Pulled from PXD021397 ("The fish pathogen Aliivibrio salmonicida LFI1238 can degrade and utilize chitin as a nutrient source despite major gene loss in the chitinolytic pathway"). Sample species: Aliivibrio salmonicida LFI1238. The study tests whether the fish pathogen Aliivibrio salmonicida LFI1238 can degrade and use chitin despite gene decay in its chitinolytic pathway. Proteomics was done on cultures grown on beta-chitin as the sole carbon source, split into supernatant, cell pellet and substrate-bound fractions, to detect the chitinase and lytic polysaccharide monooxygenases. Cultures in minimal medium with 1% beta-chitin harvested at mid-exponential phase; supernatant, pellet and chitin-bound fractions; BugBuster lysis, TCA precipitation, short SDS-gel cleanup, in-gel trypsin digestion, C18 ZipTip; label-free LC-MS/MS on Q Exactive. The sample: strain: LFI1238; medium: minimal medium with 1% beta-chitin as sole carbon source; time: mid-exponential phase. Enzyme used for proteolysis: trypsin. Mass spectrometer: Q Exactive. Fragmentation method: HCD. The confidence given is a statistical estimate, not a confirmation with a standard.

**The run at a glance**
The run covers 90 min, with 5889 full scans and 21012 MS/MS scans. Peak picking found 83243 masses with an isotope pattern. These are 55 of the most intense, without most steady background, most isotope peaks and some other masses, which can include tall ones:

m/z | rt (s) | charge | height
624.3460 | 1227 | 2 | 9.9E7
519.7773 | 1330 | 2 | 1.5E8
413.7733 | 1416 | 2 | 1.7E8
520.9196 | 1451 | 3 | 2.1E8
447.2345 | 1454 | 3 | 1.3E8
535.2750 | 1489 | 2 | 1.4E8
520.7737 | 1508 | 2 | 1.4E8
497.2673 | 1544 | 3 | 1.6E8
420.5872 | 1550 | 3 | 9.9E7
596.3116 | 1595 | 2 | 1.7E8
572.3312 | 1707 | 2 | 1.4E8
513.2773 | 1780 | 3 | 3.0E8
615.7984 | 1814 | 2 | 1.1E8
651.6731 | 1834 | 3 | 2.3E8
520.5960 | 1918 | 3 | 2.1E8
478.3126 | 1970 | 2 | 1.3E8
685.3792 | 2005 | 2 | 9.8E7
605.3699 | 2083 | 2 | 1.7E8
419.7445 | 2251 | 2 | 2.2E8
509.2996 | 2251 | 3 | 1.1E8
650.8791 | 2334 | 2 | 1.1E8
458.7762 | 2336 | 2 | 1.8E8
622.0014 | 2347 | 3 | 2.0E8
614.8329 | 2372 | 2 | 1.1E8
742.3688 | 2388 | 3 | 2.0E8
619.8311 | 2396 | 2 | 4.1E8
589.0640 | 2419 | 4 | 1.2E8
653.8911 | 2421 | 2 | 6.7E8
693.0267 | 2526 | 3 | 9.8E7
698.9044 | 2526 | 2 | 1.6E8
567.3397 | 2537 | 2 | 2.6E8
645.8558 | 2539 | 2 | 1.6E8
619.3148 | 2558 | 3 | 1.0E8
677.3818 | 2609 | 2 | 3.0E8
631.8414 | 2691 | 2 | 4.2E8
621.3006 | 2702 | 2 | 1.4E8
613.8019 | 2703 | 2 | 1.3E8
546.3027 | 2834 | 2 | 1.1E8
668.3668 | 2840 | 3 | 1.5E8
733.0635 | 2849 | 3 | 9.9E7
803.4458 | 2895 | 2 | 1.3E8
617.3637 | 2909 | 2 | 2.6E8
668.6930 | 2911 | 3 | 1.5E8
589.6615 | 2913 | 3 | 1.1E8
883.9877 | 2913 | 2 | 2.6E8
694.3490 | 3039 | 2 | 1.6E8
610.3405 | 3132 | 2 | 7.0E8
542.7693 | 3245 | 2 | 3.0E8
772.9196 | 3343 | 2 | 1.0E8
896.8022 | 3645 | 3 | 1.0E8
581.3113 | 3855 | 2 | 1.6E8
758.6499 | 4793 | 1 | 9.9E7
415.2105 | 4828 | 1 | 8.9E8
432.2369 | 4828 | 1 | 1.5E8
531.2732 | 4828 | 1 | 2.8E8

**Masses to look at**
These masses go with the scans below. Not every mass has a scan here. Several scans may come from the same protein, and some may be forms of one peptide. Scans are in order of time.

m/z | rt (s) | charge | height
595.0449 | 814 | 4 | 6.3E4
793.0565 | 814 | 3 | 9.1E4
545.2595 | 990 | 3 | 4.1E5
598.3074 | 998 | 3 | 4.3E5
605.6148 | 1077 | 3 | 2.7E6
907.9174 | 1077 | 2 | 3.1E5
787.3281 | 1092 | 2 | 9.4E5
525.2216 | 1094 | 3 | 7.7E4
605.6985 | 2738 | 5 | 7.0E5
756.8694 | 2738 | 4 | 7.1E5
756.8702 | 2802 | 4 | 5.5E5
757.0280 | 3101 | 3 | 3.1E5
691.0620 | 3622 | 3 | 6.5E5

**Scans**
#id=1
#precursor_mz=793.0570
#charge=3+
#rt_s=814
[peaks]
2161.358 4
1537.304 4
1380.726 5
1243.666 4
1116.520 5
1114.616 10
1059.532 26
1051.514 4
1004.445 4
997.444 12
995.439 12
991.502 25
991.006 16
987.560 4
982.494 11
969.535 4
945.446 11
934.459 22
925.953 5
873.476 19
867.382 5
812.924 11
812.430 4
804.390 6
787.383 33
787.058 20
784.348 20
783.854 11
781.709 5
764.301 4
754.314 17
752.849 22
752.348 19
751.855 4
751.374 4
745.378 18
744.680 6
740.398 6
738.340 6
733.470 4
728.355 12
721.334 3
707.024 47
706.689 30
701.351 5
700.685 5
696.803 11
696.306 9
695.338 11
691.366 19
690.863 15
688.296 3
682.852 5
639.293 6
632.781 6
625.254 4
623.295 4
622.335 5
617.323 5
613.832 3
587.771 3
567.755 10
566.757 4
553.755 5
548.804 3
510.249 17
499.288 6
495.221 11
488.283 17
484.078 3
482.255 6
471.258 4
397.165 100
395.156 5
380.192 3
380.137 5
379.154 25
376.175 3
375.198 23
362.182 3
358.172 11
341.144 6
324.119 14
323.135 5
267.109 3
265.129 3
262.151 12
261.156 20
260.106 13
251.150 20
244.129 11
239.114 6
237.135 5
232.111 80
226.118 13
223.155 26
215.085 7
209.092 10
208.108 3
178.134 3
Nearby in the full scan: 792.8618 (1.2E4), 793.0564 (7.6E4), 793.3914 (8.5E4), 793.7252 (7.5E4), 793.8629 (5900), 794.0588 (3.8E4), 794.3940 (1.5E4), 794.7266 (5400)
Best match: C[+57.0215]VHIEDKDHEQIKQEINNK [0.99]
From: Extracellular protein (VSAL_II0252, B6EQM9)
Marked peaks: 397.17 = b3, 232.11 = a2, 707.02 = y17+++ 13C, 787.38 = prec-NH3+++, 706.69 = y17+++, 223.16 = internal HI-CO, 1059.53 = y17++, 379.15 = b3-H2O, 991.50 = y16++ 13C, 375.20 = y3, 934.46 = y15++, 752.85 = b12++, 261.16 = y2, 787.06 = prec-H2O+++, 251.15 = internal HI, 691.37 = y11++ 13C, 873.48 = y7, 745.38 = y6, 488.28 = y4, 510.25 = b4, 754.31 = b6, 991.01 = y16++, 690.86 = y11++, 260.11 = b2, 728.36 = y6-NH3, 997.44 = b8, 244.13 = y2-NH3, 495.22 = internal HIED, 696.80 = b11++ 13C, 945.45 = b15++, 358.17 = y3-NH3, 982.49 = y16-NH3++, 567.76 = b9++, 1114.62 = y9, 696.31 = b11++, 482.26 = a4, 639.29 = b5, 499.29 = internal EQIK, 239.11 = internal HE-CO, 925.95 = y15-NH3++, 622.34 = y10++, 237.14 = internal VH, 617.32 = y5, 1380.73 = y11, 1243.67 = y10, 969.54 = y8-NH3, 471.26 = y4-NH3, 812.43 = y13++, 267.11 = internal HE, 362.18 = internal HIE-H2O, 548.80 = y9-H2O++, 380.19 = internal HIE

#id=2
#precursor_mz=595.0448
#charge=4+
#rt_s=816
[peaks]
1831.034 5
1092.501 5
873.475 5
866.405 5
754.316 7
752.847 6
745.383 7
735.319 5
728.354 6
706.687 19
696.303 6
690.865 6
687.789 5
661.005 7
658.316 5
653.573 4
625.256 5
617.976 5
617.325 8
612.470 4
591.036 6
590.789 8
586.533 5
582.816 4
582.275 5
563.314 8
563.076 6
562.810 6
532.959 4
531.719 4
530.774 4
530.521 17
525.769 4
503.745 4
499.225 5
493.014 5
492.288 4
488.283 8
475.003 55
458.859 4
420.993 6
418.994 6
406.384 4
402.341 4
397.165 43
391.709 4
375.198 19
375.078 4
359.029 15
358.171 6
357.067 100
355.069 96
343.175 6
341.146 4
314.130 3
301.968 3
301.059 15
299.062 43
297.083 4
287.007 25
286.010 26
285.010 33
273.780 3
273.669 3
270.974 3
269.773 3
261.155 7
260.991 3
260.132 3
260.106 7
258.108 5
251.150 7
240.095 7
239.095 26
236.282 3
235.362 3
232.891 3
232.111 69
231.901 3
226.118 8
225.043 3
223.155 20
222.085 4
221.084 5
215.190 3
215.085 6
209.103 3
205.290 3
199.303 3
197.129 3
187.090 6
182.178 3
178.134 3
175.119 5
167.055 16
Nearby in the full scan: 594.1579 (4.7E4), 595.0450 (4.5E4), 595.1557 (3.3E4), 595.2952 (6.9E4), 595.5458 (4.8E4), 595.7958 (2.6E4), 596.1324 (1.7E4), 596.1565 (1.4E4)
Same neutral mass as scan 1, at another charge and at about the same time. Recurring here: scan 1's y2, y3, y4, y5, y6, y7, y11++ and y17+++.
Best match: C[+57.0215]VHIEDKDHEQIKQEINNK [0.99]
From: Extracellular protein (VSAL_II0252, B6EQM9)
Marked peaks: 232.11 = a2, 397.17 = b3, 706.69 = y17+++, 375.20 = y3, 617.33 = y5, 488.28 = y4, 590.79 = prec-NH3++++, 260.11 = b2, 661.01 = y16+++, 745.38 = y6, 754.32 = b6, 261.16 = y2, 696.30 = b11++, 358.17 = y3-NH3, 752.85 = b12++, 728.35 = y6-NH3, 690.87 = y11++, 591.04 = prec-NH3++++ 13C, 499.23 = b8++, 873.48 = y7, 687.79 = b11-NH3++

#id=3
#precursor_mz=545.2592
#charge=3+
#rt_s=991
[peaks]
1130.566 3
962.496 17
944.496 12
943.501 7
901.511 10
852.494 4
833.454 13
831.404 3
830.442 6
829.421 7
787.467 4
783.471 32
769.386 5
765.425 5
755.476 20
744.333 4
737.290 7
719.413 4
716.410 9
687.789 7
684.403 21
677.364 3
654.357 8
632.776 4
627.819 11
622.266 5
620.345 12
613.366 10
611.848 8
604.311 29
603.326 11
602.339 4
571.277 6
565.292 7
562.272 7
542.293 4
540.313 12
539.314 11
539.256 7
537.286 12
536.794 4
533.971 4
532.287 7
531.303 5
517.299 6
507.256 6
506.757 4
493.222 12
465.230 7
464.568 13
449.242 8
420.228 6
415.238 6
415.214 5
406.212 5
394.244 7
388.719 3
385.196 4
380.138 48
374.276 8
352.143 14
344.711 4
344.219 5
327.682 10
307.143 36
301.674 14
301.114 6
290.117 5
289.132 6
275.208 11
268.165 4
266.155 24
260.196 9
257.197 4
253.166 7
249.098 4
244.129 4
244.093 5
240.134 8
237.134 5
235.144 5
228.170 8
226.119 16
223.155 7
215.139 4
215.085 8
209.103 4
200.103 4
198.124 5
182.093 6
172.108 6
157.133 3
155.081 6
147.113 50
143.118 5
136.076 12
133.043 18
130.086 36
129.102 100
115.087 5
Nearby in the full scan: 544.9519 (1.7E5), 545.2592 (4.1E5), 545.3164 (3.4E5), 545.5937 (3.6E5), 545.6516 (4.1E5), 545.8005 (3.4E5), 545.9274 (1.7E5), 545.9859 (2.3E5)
Best match: C[+39.9949]VHIEDKDHEQIK [0.70]
From: Extracellular protein (VSAL_II0252, B6EQM9), if the peptide is right
Marked peaks: 129.10 = y1-H2O, 147.11 = y1, 380.14 = b3, 130.09 = y1-NH3, 352.14 = a3, 464.57 = y11+++, 493.22 = b4, 627.82 = y10++, 327.68 = y5++, 260.20 = y2, 654.36 = y5, 215.09 = a2, 449.24 = y7++, 562.27 = y9-H2O++, 539.26 = prec-H2O+++, 687.79 = b11++, 737.29 = b6, 465.23 = a4, 571.28 = y9++, 517.30 = y4, 769.39 = y6, 622.27 = b5, 385.20 = y6++, 744.33 = b12++, 506.76 = y8++

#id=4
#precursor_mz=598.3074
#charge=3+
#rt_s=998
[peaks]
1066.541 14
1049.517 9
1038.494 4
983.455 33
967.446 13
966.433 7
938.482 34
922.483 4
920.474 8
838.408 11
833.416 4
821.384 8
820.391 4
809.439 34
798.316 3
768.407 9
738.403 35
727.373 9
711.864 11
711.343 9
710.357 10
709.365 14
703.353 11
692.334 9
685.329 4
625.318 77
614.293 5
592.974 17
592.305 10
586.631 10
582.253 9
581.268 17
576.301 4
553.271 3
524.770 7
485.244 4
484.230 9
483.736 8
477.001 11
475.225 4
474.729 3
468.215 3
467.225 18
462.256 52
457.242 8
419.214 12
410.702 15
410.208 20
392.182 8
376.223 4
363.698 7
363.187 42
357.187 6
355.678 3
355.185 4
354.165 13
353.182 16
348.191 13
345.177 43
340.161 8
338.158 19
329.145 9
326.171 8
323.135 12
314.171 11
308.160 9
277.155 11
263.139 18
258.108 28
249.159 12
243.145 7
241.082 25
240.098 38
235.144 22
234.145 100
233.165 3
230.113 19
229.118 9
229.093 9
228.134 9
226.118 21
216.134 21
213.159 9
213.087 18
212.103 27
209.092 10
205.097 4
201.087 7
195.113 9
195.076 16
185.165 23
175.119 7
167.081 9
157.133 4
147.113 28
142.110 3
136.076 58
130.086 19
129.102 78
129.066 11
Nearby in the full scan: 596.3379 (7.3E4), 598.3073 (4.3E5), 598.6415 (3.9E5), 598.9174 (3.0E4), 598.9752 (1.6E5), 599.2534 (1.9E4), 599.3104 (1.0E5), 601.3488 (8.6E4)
Best match: QEINNKQEALYVESK [0.99]
From: Extracellular protein (VSAL_II0252, B6EQM9)
Marked peaks: 234.15 = y2, 129.10 = y1-H2O, 625.32 = y5, 136.08 = imm. Y, 462.26 = y4, 345.18 = y3-H2O, 363.19 = y3, 240.10 = b2-H2O, 738.40 = y6, 809.44 = y7, 938.48 = y8, 258.11 = b2, 147.11 = y1, 241.08 = b2-NH3, 235.14 = internal YV-CO, 216.13 = y2-H2O, 230.11 = a2, 130.09 = y1-NH3, 263.14 = internal YV, 467.23 = b4-H2O, 581.27 = b5-H2O, 353.18 = b3-H2O, 709.37 = b6-H2O, 1066.54 = y9, 967.45 = b8-NH3, 348.19 = internal ALY, 354.17 = b3-NH3, 419.21 = b7-H2O++, 249.16 = internal LY-CO, 277.16 = internal LY, 703.35 = y12-NH3++, 838.41 = b7-NH3, 711.86 = y12++, 314.17 = internal EAL, 592.31 = prec-H2O+++, 229.09 = internal NN, 484.23 = b8-NH3++, 228.13 = internal IN, 329.15 = internal QEA, 1049.52 = y9-NH3, 727.37 = b6, 229.12 = internal VE, 582.25 = b5-NH3, 768.41 = y13++, 483.74 = b8-H2O++, 920.47 = y8-H2O, 392.18 = internal YVE, 457.24 = internal KQEA, 524.77 = y9-H2O++, 201.09 = internal EA, 243.15 = internal NK, 357.19 = internal NNK, 376.22 = internal LYV, 485.24 = internal NNKQ, 355.19 = b6-H2O++, 355.68 = b6-NH3++

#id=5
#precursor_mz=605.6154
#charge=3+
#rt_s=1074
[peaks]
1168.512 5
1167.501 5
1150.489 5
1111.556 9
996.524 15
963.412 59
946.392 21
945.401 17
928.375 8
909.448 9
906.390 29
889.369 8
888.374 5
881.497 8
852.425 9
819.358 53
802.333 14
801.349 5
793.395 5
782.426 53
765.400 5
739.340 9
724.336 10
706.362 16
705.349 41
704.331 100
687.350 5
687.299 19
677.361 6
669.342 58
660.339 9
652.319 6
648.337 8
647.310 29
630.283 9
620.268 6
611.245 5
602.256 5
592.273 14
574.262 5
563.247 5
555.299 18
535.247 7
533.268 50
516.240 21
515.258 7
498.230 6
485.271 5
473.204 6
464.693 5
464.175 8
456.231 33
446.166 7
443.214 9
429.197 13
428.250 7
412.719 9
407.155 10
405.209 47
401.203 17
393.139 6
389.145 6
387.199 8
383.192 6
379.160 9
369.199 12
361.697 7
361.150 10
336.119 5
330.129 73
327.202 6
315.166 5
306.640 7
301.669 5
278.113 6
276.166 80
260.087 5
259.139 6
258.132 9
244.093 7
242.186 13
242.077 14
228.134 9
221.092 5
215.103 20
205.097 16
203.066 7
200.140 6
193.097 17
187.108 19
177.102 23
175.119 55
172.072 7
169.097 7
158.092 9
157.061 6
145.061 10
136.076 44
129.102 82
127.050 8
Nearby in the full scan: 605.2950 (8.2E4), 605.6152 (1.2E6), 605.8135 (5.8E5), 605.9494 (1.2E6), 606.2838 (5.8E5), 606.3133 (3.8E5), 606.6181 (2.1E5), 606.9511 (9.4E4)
Best match: IKADGYGFGSDGNQETR [0.98]
From: Extracellular protein (VSAL_II0252, B6EQM9)
Marked peaks: 704.33 = y6, 276.17 = y2, 963.41 = y9, 175.12 = y1, 819.36 = y7, 533.27 = y4, 405.21 = y3, 136.08 = imm. Y, 647.31 = y5, 906.39 = y8, 177.10 = internal GF-CO, 946.39 = y9-NH3, 516.24 = y4-NH3, 687.30 = y6-NH3, 945.40 = y9-H2O, 193.10 = internal GY-CO, 205.10 = internal GF, 242.08 = internal GSD-H2O, 802.33 = y7-NH3, 242.19 = b2, 407.16 = internal ADGY, 145.06 = internal GS, 630.28 = y5-NH3, 909.45 = b9, 852.43 = b8, 258.13 = y4-H2O++, 158.09 = y1-NH3, 648.34 = b6, 387.20 = y3-H2O, 127.05 = internal GS-H2O, 889.37 = y8-NH3, 244.09 = internal ADG, 172.07 = internal GN, 203.07 = internal SD, 428.25 = b4, 515.26 = y4-H2O, 278.11 = internal GYG, 393.14 = internal DGYG, 200.14 = internal KA, 473.20 = y9-H2O++, 259.14 = y2-NH3, 260.09 = internal GSD, 221.09 = internal GY, 315.17 = internal KAD, 888.37 = y8-H2O, 1168.51 = y11 13C, 485.27 = b5, 336.12 = internal DGY, 801.35 = y7-H2O, 1167.50 = y11, 687.35 = b7-H2O
Looks chimeric with: VDDVLNVSGHR (2+, m/z 605.81): 215.10 = b2, 330.13 = b3, 369.20 = y3, 429.20 = b4, 456.23 = y4, 555.30 = y5, 669.34 = y6, 782.43 = y7, 881.50 = y8, 996.52 = y9

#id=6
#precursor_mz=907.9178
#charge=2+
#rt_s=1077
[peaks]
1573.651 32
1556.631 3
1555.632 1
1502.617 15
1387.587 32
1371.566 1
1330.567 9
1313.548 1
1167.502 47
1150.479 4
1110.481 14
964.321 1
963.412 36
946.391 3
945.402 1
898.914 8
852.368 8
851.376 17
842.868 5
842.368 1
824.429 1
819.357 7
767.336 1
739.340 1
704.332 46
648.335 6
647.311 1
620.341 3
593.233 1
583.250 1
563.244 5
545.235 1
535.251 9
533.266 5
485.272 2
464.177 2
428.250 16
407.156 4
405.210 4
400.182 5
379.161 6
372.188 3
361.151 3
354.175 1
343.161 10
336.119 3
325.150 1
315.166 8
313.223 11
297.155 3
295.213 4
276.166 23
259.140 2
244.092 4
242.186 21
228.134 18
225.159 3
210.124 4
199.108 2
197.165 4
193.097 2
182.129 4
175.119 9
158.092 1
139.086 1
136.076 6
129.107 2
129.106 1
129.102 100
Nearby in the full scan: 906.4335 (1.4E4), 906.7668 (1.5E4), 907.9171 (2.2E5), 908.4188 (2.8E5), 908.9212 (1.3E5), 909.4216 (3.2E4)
Same neutral mass as scan 5, at another charge and at about the same time. Recurring here: scan 5's y2, y3, y4, y5, y6, y7, y9 and y11.
Best match: IKADGYGFGSDGNQETR [0.99]
From: Extracellular protein (VSAL_II0252, B6EQM9)
Marked peaks: 1167.50 = y11, 704.33 = y6, 963.41 = y9, 1387.59 = y13, 1573.65 = y15, 276.17 = y2, 242.19 = b2, 851.38 = y16++, 428.25 = b4, 1502.62 = y14, 1110.48 = y10, 313.22 = b3, 175.12 = y1, 1330.57 = y12, 315.17 = internal KAD, 898.91 = prec-H2O++, 819.36 = y7, 136.08 = imm. Y, 648.34 = b6, 533.27 = y4, 842.87 = y16-NH3++, 244.09 = internal ADG, 295.21 = b3-H2O, 407.16 = internal ADGY, 405.21 = y3, 1150.48 = y11-NH3, 946.39 = y9-NH3, 620.34 = a6, 225.16 = b2-NH3, 372.19 = internal KADG, 336.12 = internal DGY, 1556.63 = y15-NH3, 485.27 = b5, 259.14 = y2-NH3, 158.09 = y1-NH3, 1555.63 = y15-H2O, 647.31 = y5, 1313.55 = y12-NH3, 945.40 = y9-H2O, 842.37 = y16-H2O++

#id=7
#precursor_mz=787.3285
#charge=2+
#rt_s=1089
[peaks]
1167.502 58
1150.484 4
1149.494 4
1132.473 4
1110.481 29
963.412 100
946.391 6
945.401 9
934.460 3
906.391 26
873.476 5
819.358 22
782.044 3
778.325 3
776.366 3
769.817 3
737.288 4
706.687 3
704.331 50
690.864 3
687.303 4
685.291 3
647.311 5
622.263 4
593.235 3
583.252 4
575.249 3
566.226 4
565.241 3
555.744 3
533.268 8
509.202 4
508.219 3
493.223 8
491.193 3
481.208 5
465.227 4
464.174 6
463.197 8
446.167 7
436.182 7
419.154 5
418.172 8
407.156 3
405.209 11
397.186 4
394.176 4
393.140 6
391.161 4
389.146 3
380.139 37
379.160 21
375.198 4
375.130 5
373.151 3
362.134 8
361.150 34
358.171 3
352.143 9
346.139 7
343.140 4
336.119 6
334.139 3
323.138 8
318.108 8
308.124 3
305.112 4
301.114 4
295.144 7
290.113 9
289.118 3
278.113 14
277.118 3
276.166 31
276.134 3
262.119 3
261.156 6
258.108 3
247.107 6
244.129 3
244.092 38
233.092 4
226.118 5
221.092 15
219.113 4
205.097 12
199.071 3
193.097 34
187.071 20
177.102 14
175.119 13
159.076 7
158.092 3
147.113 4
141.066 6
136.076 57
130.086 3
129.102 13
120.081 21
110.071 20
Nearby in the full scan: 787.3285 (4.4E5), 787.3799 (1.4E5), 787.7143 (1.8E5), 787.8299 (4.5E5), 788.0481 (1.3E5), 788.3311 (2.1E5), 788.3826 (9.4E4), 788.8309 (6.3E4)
Against scan 6, this peptide measures about 241.18 Da lighter. The peaks in common include scan 6's y3, y4, y5, y6, y7, y9, y10 and y11. Shifted by that mass: that scan's b4 to 187.07 (b2 here), b5 to 244.09 (b3 here), b6 to 407.16 (b4 here).
Best match: ADGYGFGSDGNQETR [0.99]
From: Extracellular protein (VSAL_II0252, B6EQM9)
Marked peaks: 963.41 = y9, 1167.50 = y11, 136.08 = imm. Y, 704.33 = y6, 244.09 = b3, 193.10 = internal GY-CO, 276.17 = y2, 1110.48 = y10, 906.39 = y8, 819.36 = y7, 120.08 = imm. F, 379.16 = a4, 187.07 = b2, 221.09 = internal GY, 278.11 = internal GYG, 177.10 = internal GF-CO, 175.12 = y1, 205.10 = internal GF, 405.21 = y3, 945.40 = y9-H2O, 533.27 = y4, 436.18 = a5, 446.17 = b5-H2O, 159.08 = a2, 946.39 = y9-NH3, 393.14 = internal DGYG, 336.12 = internal DGY, 464.17 = b5, 647.31 = y5, 1150.48 = y11-NH3, 737.29 = b8-H2O, 687.30 = y6-NH3, 1149.49 = y11-H2O, 262.12 = internal GFG, 407.16 = b4, 685.29 = y13-H2O++, 258.11 = internal QE, 593.24 = b6-H2O, 555.74 = y10++, 389.15 = b4-H2O, 778.33 = prec-H2O++, 575.25 = y11-H2O++, 158.09 = y1-NH3

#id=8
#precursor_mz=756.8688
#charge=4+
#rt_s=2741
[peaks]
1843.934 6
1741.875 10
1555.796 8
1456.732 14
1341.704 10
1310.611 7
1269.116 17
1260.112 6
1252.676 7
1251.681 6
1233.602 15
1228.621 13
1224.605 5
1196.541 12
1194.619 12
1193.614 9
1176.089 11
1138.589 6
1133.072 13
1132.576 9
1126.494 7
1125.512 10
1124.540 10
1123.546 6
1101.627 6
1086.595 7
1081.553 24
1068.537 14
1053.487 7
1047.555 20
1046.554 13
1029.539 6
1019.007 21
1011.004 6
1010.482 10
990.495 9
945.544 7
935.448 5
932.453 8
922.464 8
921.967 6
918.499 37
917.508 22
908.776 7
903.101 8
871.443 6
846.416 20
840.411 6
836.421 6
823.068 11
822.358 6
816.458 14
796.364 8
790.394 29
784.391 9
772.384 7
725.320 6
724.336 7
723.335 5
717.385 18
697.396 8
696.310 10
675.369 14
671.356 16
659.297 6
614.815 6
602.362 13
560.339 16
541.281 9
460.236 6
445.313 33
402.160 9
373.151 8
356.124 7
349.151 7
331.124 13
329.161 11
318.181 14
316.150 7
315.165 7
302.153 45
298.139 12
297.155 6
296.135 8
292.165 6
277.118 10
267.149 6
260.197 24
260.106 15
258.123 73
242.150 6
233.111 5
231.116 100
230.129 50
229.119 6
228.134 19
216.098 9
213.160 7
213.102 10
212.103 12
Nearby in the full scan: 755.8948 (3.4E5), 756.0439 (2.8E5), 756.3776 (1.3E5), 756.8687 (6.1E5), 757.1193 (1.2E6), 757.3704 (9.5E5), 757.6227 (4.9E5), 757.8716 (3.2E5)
Best match: MVAWADSGAVGHTWVDLFYKDDN[+0.9840]GKIK [0.99]
From: Extracellular protein (VSAL_II0252, B6EQM9)
Marked peaks: 231.12 = b2, 258.12 = internal AW, 230.13 = internal AW-CO, 302.15 = b3, 445.31 = y4, 790.39 = y7, 260.20 = y2, 1081.55 = y9, 1019.01 = y17++, 846.42 = y23+++, 228.13 = internal GAV, 1269.12 = y23++, 671.36 = y11++, 560.34 = y5, 1233.60 = y22++, 675.37 = y6, 1456.73 = y12, 1068.54 = y18++, 1133.07 = y20++ 13C, 1228.62 = y10, 331.12 = internal ADSG, 1176.09 = y21++, 329.16 = internal AWA, 1741.88 = y14, 1341.70 = y11, 784.39 = y21+++, 990.50 = y16++, 541.28 = y9++, 216.10 = internal SGA, 1132.58 = y20++, 296.14 = internal GHT, 1555.80 = y13, 922.46 = y15++ 13C, 373.15 = internal WAD, 772.38 = y7-H2O, 315.17 = internal SGAV, 1260.11 = y23-H2O++, 229.12 = internal DL, 292.17 = internal YK, 921.97 = y15++, 871.44 = y14++, 614.82 = y10++, 1224.61 = y22-H2O++

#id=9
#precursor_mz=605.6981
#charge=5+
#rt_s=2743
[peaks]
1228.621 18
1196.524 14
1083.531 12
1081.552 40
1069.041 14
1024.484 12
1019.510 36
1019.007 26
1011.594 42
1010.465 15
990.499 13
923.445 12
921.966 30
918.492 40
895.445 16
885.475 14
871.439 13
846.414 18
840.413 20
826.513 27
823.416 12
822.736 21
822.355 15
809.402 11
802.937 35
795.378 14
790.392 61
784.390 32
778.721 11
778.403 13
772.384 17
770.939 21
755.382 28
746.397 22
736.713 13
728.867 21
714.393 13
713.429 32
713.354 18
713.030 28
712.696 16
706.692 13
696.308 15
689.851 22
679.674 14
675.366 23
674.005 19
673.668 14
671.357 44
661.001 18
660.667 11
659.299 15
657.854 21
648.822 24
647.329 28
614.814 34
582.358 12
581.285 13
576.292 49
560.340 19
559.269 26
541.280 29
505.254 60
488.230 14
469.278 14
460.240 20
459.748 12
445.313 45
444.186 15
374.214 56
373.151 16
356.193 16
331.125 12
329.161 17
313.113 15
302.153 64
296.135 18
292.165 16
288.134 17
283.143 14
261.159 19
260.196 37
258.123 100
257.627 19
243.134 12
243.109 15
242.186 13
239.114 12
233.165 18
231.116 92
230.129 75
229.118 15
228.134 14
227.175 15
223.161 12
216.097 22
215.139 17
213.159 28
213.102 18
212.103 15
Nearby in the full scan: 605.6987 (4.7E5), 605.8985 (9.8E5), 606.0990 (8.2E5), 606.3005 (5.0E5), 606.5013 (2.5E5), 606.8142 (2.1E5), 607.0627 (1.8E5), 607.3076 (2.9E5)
The same neutral mass as scan 8, in a different charge state and at about the same time. The peaks in common include scan 8's y10++, y11++, y14++, y15++, y16++, y17++, y21+++ and y23+++.
Best match: MVAWADSGAVGHTWVDLFYKDDN[+0.9840]GKIK [0.99]
From: Extracellular protein (VSAL_II0252, B6EQM9)
Marked peaks: 231.12 = b2, 302.15 = b3, 790.39 = y7, 445.31 = y4, 671.36 = y11++, 1081.55 = y9, 918.49 = y8, 260.20 = y2, 1019.51 = y17++ 13C, 614.81 = y10++, 784.39 = y21+++, 921.97 = y15++, 541.28 = y9++, 713.03 = y18+++ 13C, 755.38 = y20+++, 1019.01 = y17++, 559.27 = b5, 675.37 = y6, 216.10 = internal SGA, 728.87 = y12++, 822.74 = y22+++, 460.24 = a4, 560.34 = y5, 846.41 = y23+++, 296.14 = internal GHT, 1228.62 = y10, 661.00 = y16+++ 13C, 772.38 = y7-H2O, 329.16 = internal AWA, 712.70 = y18+++, 373.15 = internal WAD, 444.19 = internal AWAD, 228.13 = internal GAV, 488.23 = b4, 679.67 = y17+++, 871.44 = y14++, 778.40 = y13++, 990.50 = y16++, 242.19 = y2-H2O, 223.16 = y4++, 331.13 = internal ADSG, 459.75 = y8++, 660.67 = y16+++

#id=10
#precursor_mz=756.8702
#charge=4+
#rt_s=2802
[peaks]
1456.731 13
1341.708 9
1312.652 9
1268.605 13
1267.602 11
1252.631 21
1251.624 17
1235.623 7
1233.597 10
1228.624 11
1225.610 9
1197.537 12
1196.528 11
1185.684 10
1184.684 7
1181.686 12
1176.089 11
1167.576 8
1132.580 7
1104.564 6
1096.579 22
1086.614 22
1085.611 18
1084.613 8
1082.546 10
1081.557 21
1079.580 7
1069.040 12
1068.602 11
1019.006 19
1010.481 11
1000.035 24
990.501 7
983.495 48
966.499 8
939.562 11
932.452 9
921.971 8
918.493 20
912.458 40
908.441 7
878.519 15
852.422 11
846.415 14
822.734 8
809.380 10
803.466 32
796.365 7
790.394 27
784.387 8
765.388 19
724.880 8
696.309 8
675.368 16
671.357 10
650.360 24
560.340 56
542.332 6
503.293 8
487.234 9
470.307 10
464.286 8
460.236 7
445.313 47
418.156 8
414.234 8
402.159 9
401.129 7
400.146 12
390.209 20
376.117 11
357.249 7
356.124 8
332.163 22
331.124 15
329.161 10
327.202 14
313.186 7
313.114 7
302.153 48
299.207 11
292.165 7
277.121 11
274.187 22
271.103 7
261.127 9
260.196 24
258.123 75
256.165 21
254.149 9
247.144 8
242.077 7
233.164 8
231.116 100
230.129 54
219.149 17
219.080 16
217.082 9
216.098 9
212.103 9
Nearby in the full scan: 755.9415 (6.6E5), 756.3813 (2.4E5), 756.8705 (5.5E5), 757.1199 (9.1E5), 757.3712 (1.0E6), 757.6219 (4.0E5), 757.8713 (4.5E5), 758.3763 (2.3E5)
Same neutral mass as scan 9, at another charge. The peaks in common include that scan's y10, y11++, y15++, y16++, y17++, y21+++, y22+++ and y23+++.
Best match: MVAWADSGAVGHTWVDLFYKDDN[+0.9840]GKIK [0.99]
From: Extracellular protein (VSAL_II0252, B6EQM9)
Marked peaks: 231.12 = b2, 560.34 = y5, 302.15 = b3, 445.31 = y4, 790.39 = y7, 260.20 = y2, 1081.56 = y9, 918.49 = y8, 1019.01 = y17++, 675.37 = y6, 331.12 = internal ADSG, 846.42 = y23+++, 1456.73 = y12, 1228.62 = y10, 299.21 = internal GKI, 1176.09 = y21++, 1233.60 = y22++, 329.16 = internal AWA, 671.36 = y11++, 216.10 = internal SGA, 1341.71 = y11, 414.23 = internal N[+0.9840]GKI, 822.73 = y22+++, 921.97 = y15++, 784.39 = y21+++, 1167.58 = y21-NH3++, 908.44 = y24+++, 990.50 = y16++, 1132.58 = y20++

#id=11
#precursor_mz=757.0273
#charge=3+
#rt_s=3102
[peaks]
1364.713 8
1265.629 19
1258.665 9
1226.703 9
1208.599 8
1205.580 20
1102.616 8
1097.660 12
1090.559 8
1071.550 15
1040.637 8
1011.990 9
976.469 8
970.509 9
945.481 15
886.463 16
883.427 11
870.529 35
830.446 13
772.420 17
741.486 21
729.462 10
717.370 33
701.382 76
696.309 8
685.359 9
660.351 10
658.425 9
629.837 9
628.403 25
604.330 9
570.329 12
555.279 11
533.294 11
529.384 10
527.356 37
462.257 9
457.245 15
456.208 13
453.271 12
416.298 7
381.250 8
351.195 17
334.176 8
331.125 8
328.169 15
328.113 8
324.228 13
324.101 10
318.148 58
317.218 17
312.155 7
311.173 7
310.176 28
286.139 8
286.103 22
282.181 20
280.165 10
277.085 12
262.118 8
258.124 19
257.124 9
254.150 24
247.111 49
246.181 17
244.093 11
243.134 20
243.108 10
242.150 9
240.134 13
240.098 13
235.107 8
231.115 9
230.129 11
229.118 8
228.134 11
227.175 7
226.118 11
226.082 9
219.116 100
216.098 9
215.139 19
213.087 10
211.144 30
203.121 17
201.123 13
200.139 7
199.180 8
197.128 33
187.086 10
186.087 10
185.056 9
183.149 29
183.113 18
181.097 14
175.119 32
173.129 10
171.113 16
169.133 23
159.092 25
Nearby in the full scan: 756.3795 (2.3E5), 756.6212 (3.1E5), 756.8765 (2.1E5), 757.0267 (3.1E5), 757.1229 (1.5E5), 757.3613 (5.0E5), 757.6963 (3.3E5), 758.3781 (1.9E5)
Best match: M[+15.9949]VAWADSGAVGHTWVDLFYK [0.99]
From: Extracellular protein (VSAL_II0252, B6EQM9)
Marked peaks: 219.12 = a2, 318.15 = b3, 247.11 = b2, 310.18 = y2, 159.09 = imm. W, 254.15 = b3-CH4SO, 1265.63 = y10, 183.11 = b2-CH4SO, 457.25 = y3, 1071.55 = y8, 570.33 = y4, 883.43 = y16++, 228.13 = internal GAV, 216.10 = internal SGA, 970.51 = y7, 1011.99 = y18++, 685.36 = y5, 334.18 = y5-H2O++, 331.13 = internal ADSG, 1208.60 = y9, 976.47 = y17++

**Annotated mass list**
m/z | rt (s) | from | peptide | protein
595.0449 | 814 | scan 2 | C[+57.0215]VHIEDKDHEQIKQEINNK | Extracellular protein (B6EQM9)
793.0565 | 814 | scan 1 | C[+57.0215]VHIEDKDHEQIKQEINNK | Extracellular protein (B6EQM9)
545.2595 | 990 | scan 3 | C[+39.9949]VHIEDKDHEQIK (uncertain) | Extracellular protein (B6EQM9), if the peptide is right
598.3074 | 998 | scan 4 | QEINNKQEALYVESK | Extracellular protein (B6EQM9)
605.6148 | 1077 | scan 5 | IKADGYGFGSDGNQETR | Extracellular protein (B6EQM9)
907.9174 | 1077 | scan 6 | IKADGYGFGSDGNQETR | Extracellular protein (B6EQM9)
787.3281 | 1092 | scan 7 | ADGYGFGSDGNQETR | Extracellular protein (B6EQM9)
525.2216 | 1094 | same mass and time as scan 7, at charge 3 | ADGYGFGSDGNQETR | Extracellular protein (B6EQM9)
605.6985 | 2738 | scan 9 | MVAWADSGAVGHTWVDLFYKDDN[+0.9840]GKIK | Extracellular protein (B6EQM9)
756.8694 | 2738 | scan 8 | MVAWADSGAVGHTWVDLFYKDDN[+0.9840]GKIK | Extracellular protein (B6EQM9)
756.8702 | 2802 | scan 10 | MVAWADSGAVGHTWVDLFYKDDN[+0.9840]GKIK | Extracellular protein (B6EQM9)
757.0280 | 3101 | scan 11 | M[+15.9949]VAWADSGAVGHTWVDLFYK | Extracellular protein (B6EQM9)
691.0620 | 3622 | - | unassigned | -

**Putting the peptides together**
- Scans 1, 2, 4, 5, 6, 7, 8, 9, 10 and 11: 6 peptides of Extracellular protein (VSAL_II0252, B6EQM9). These scans cover residues 81-122 and 129-156 of its 434 residues. Scan 3 may belong here too.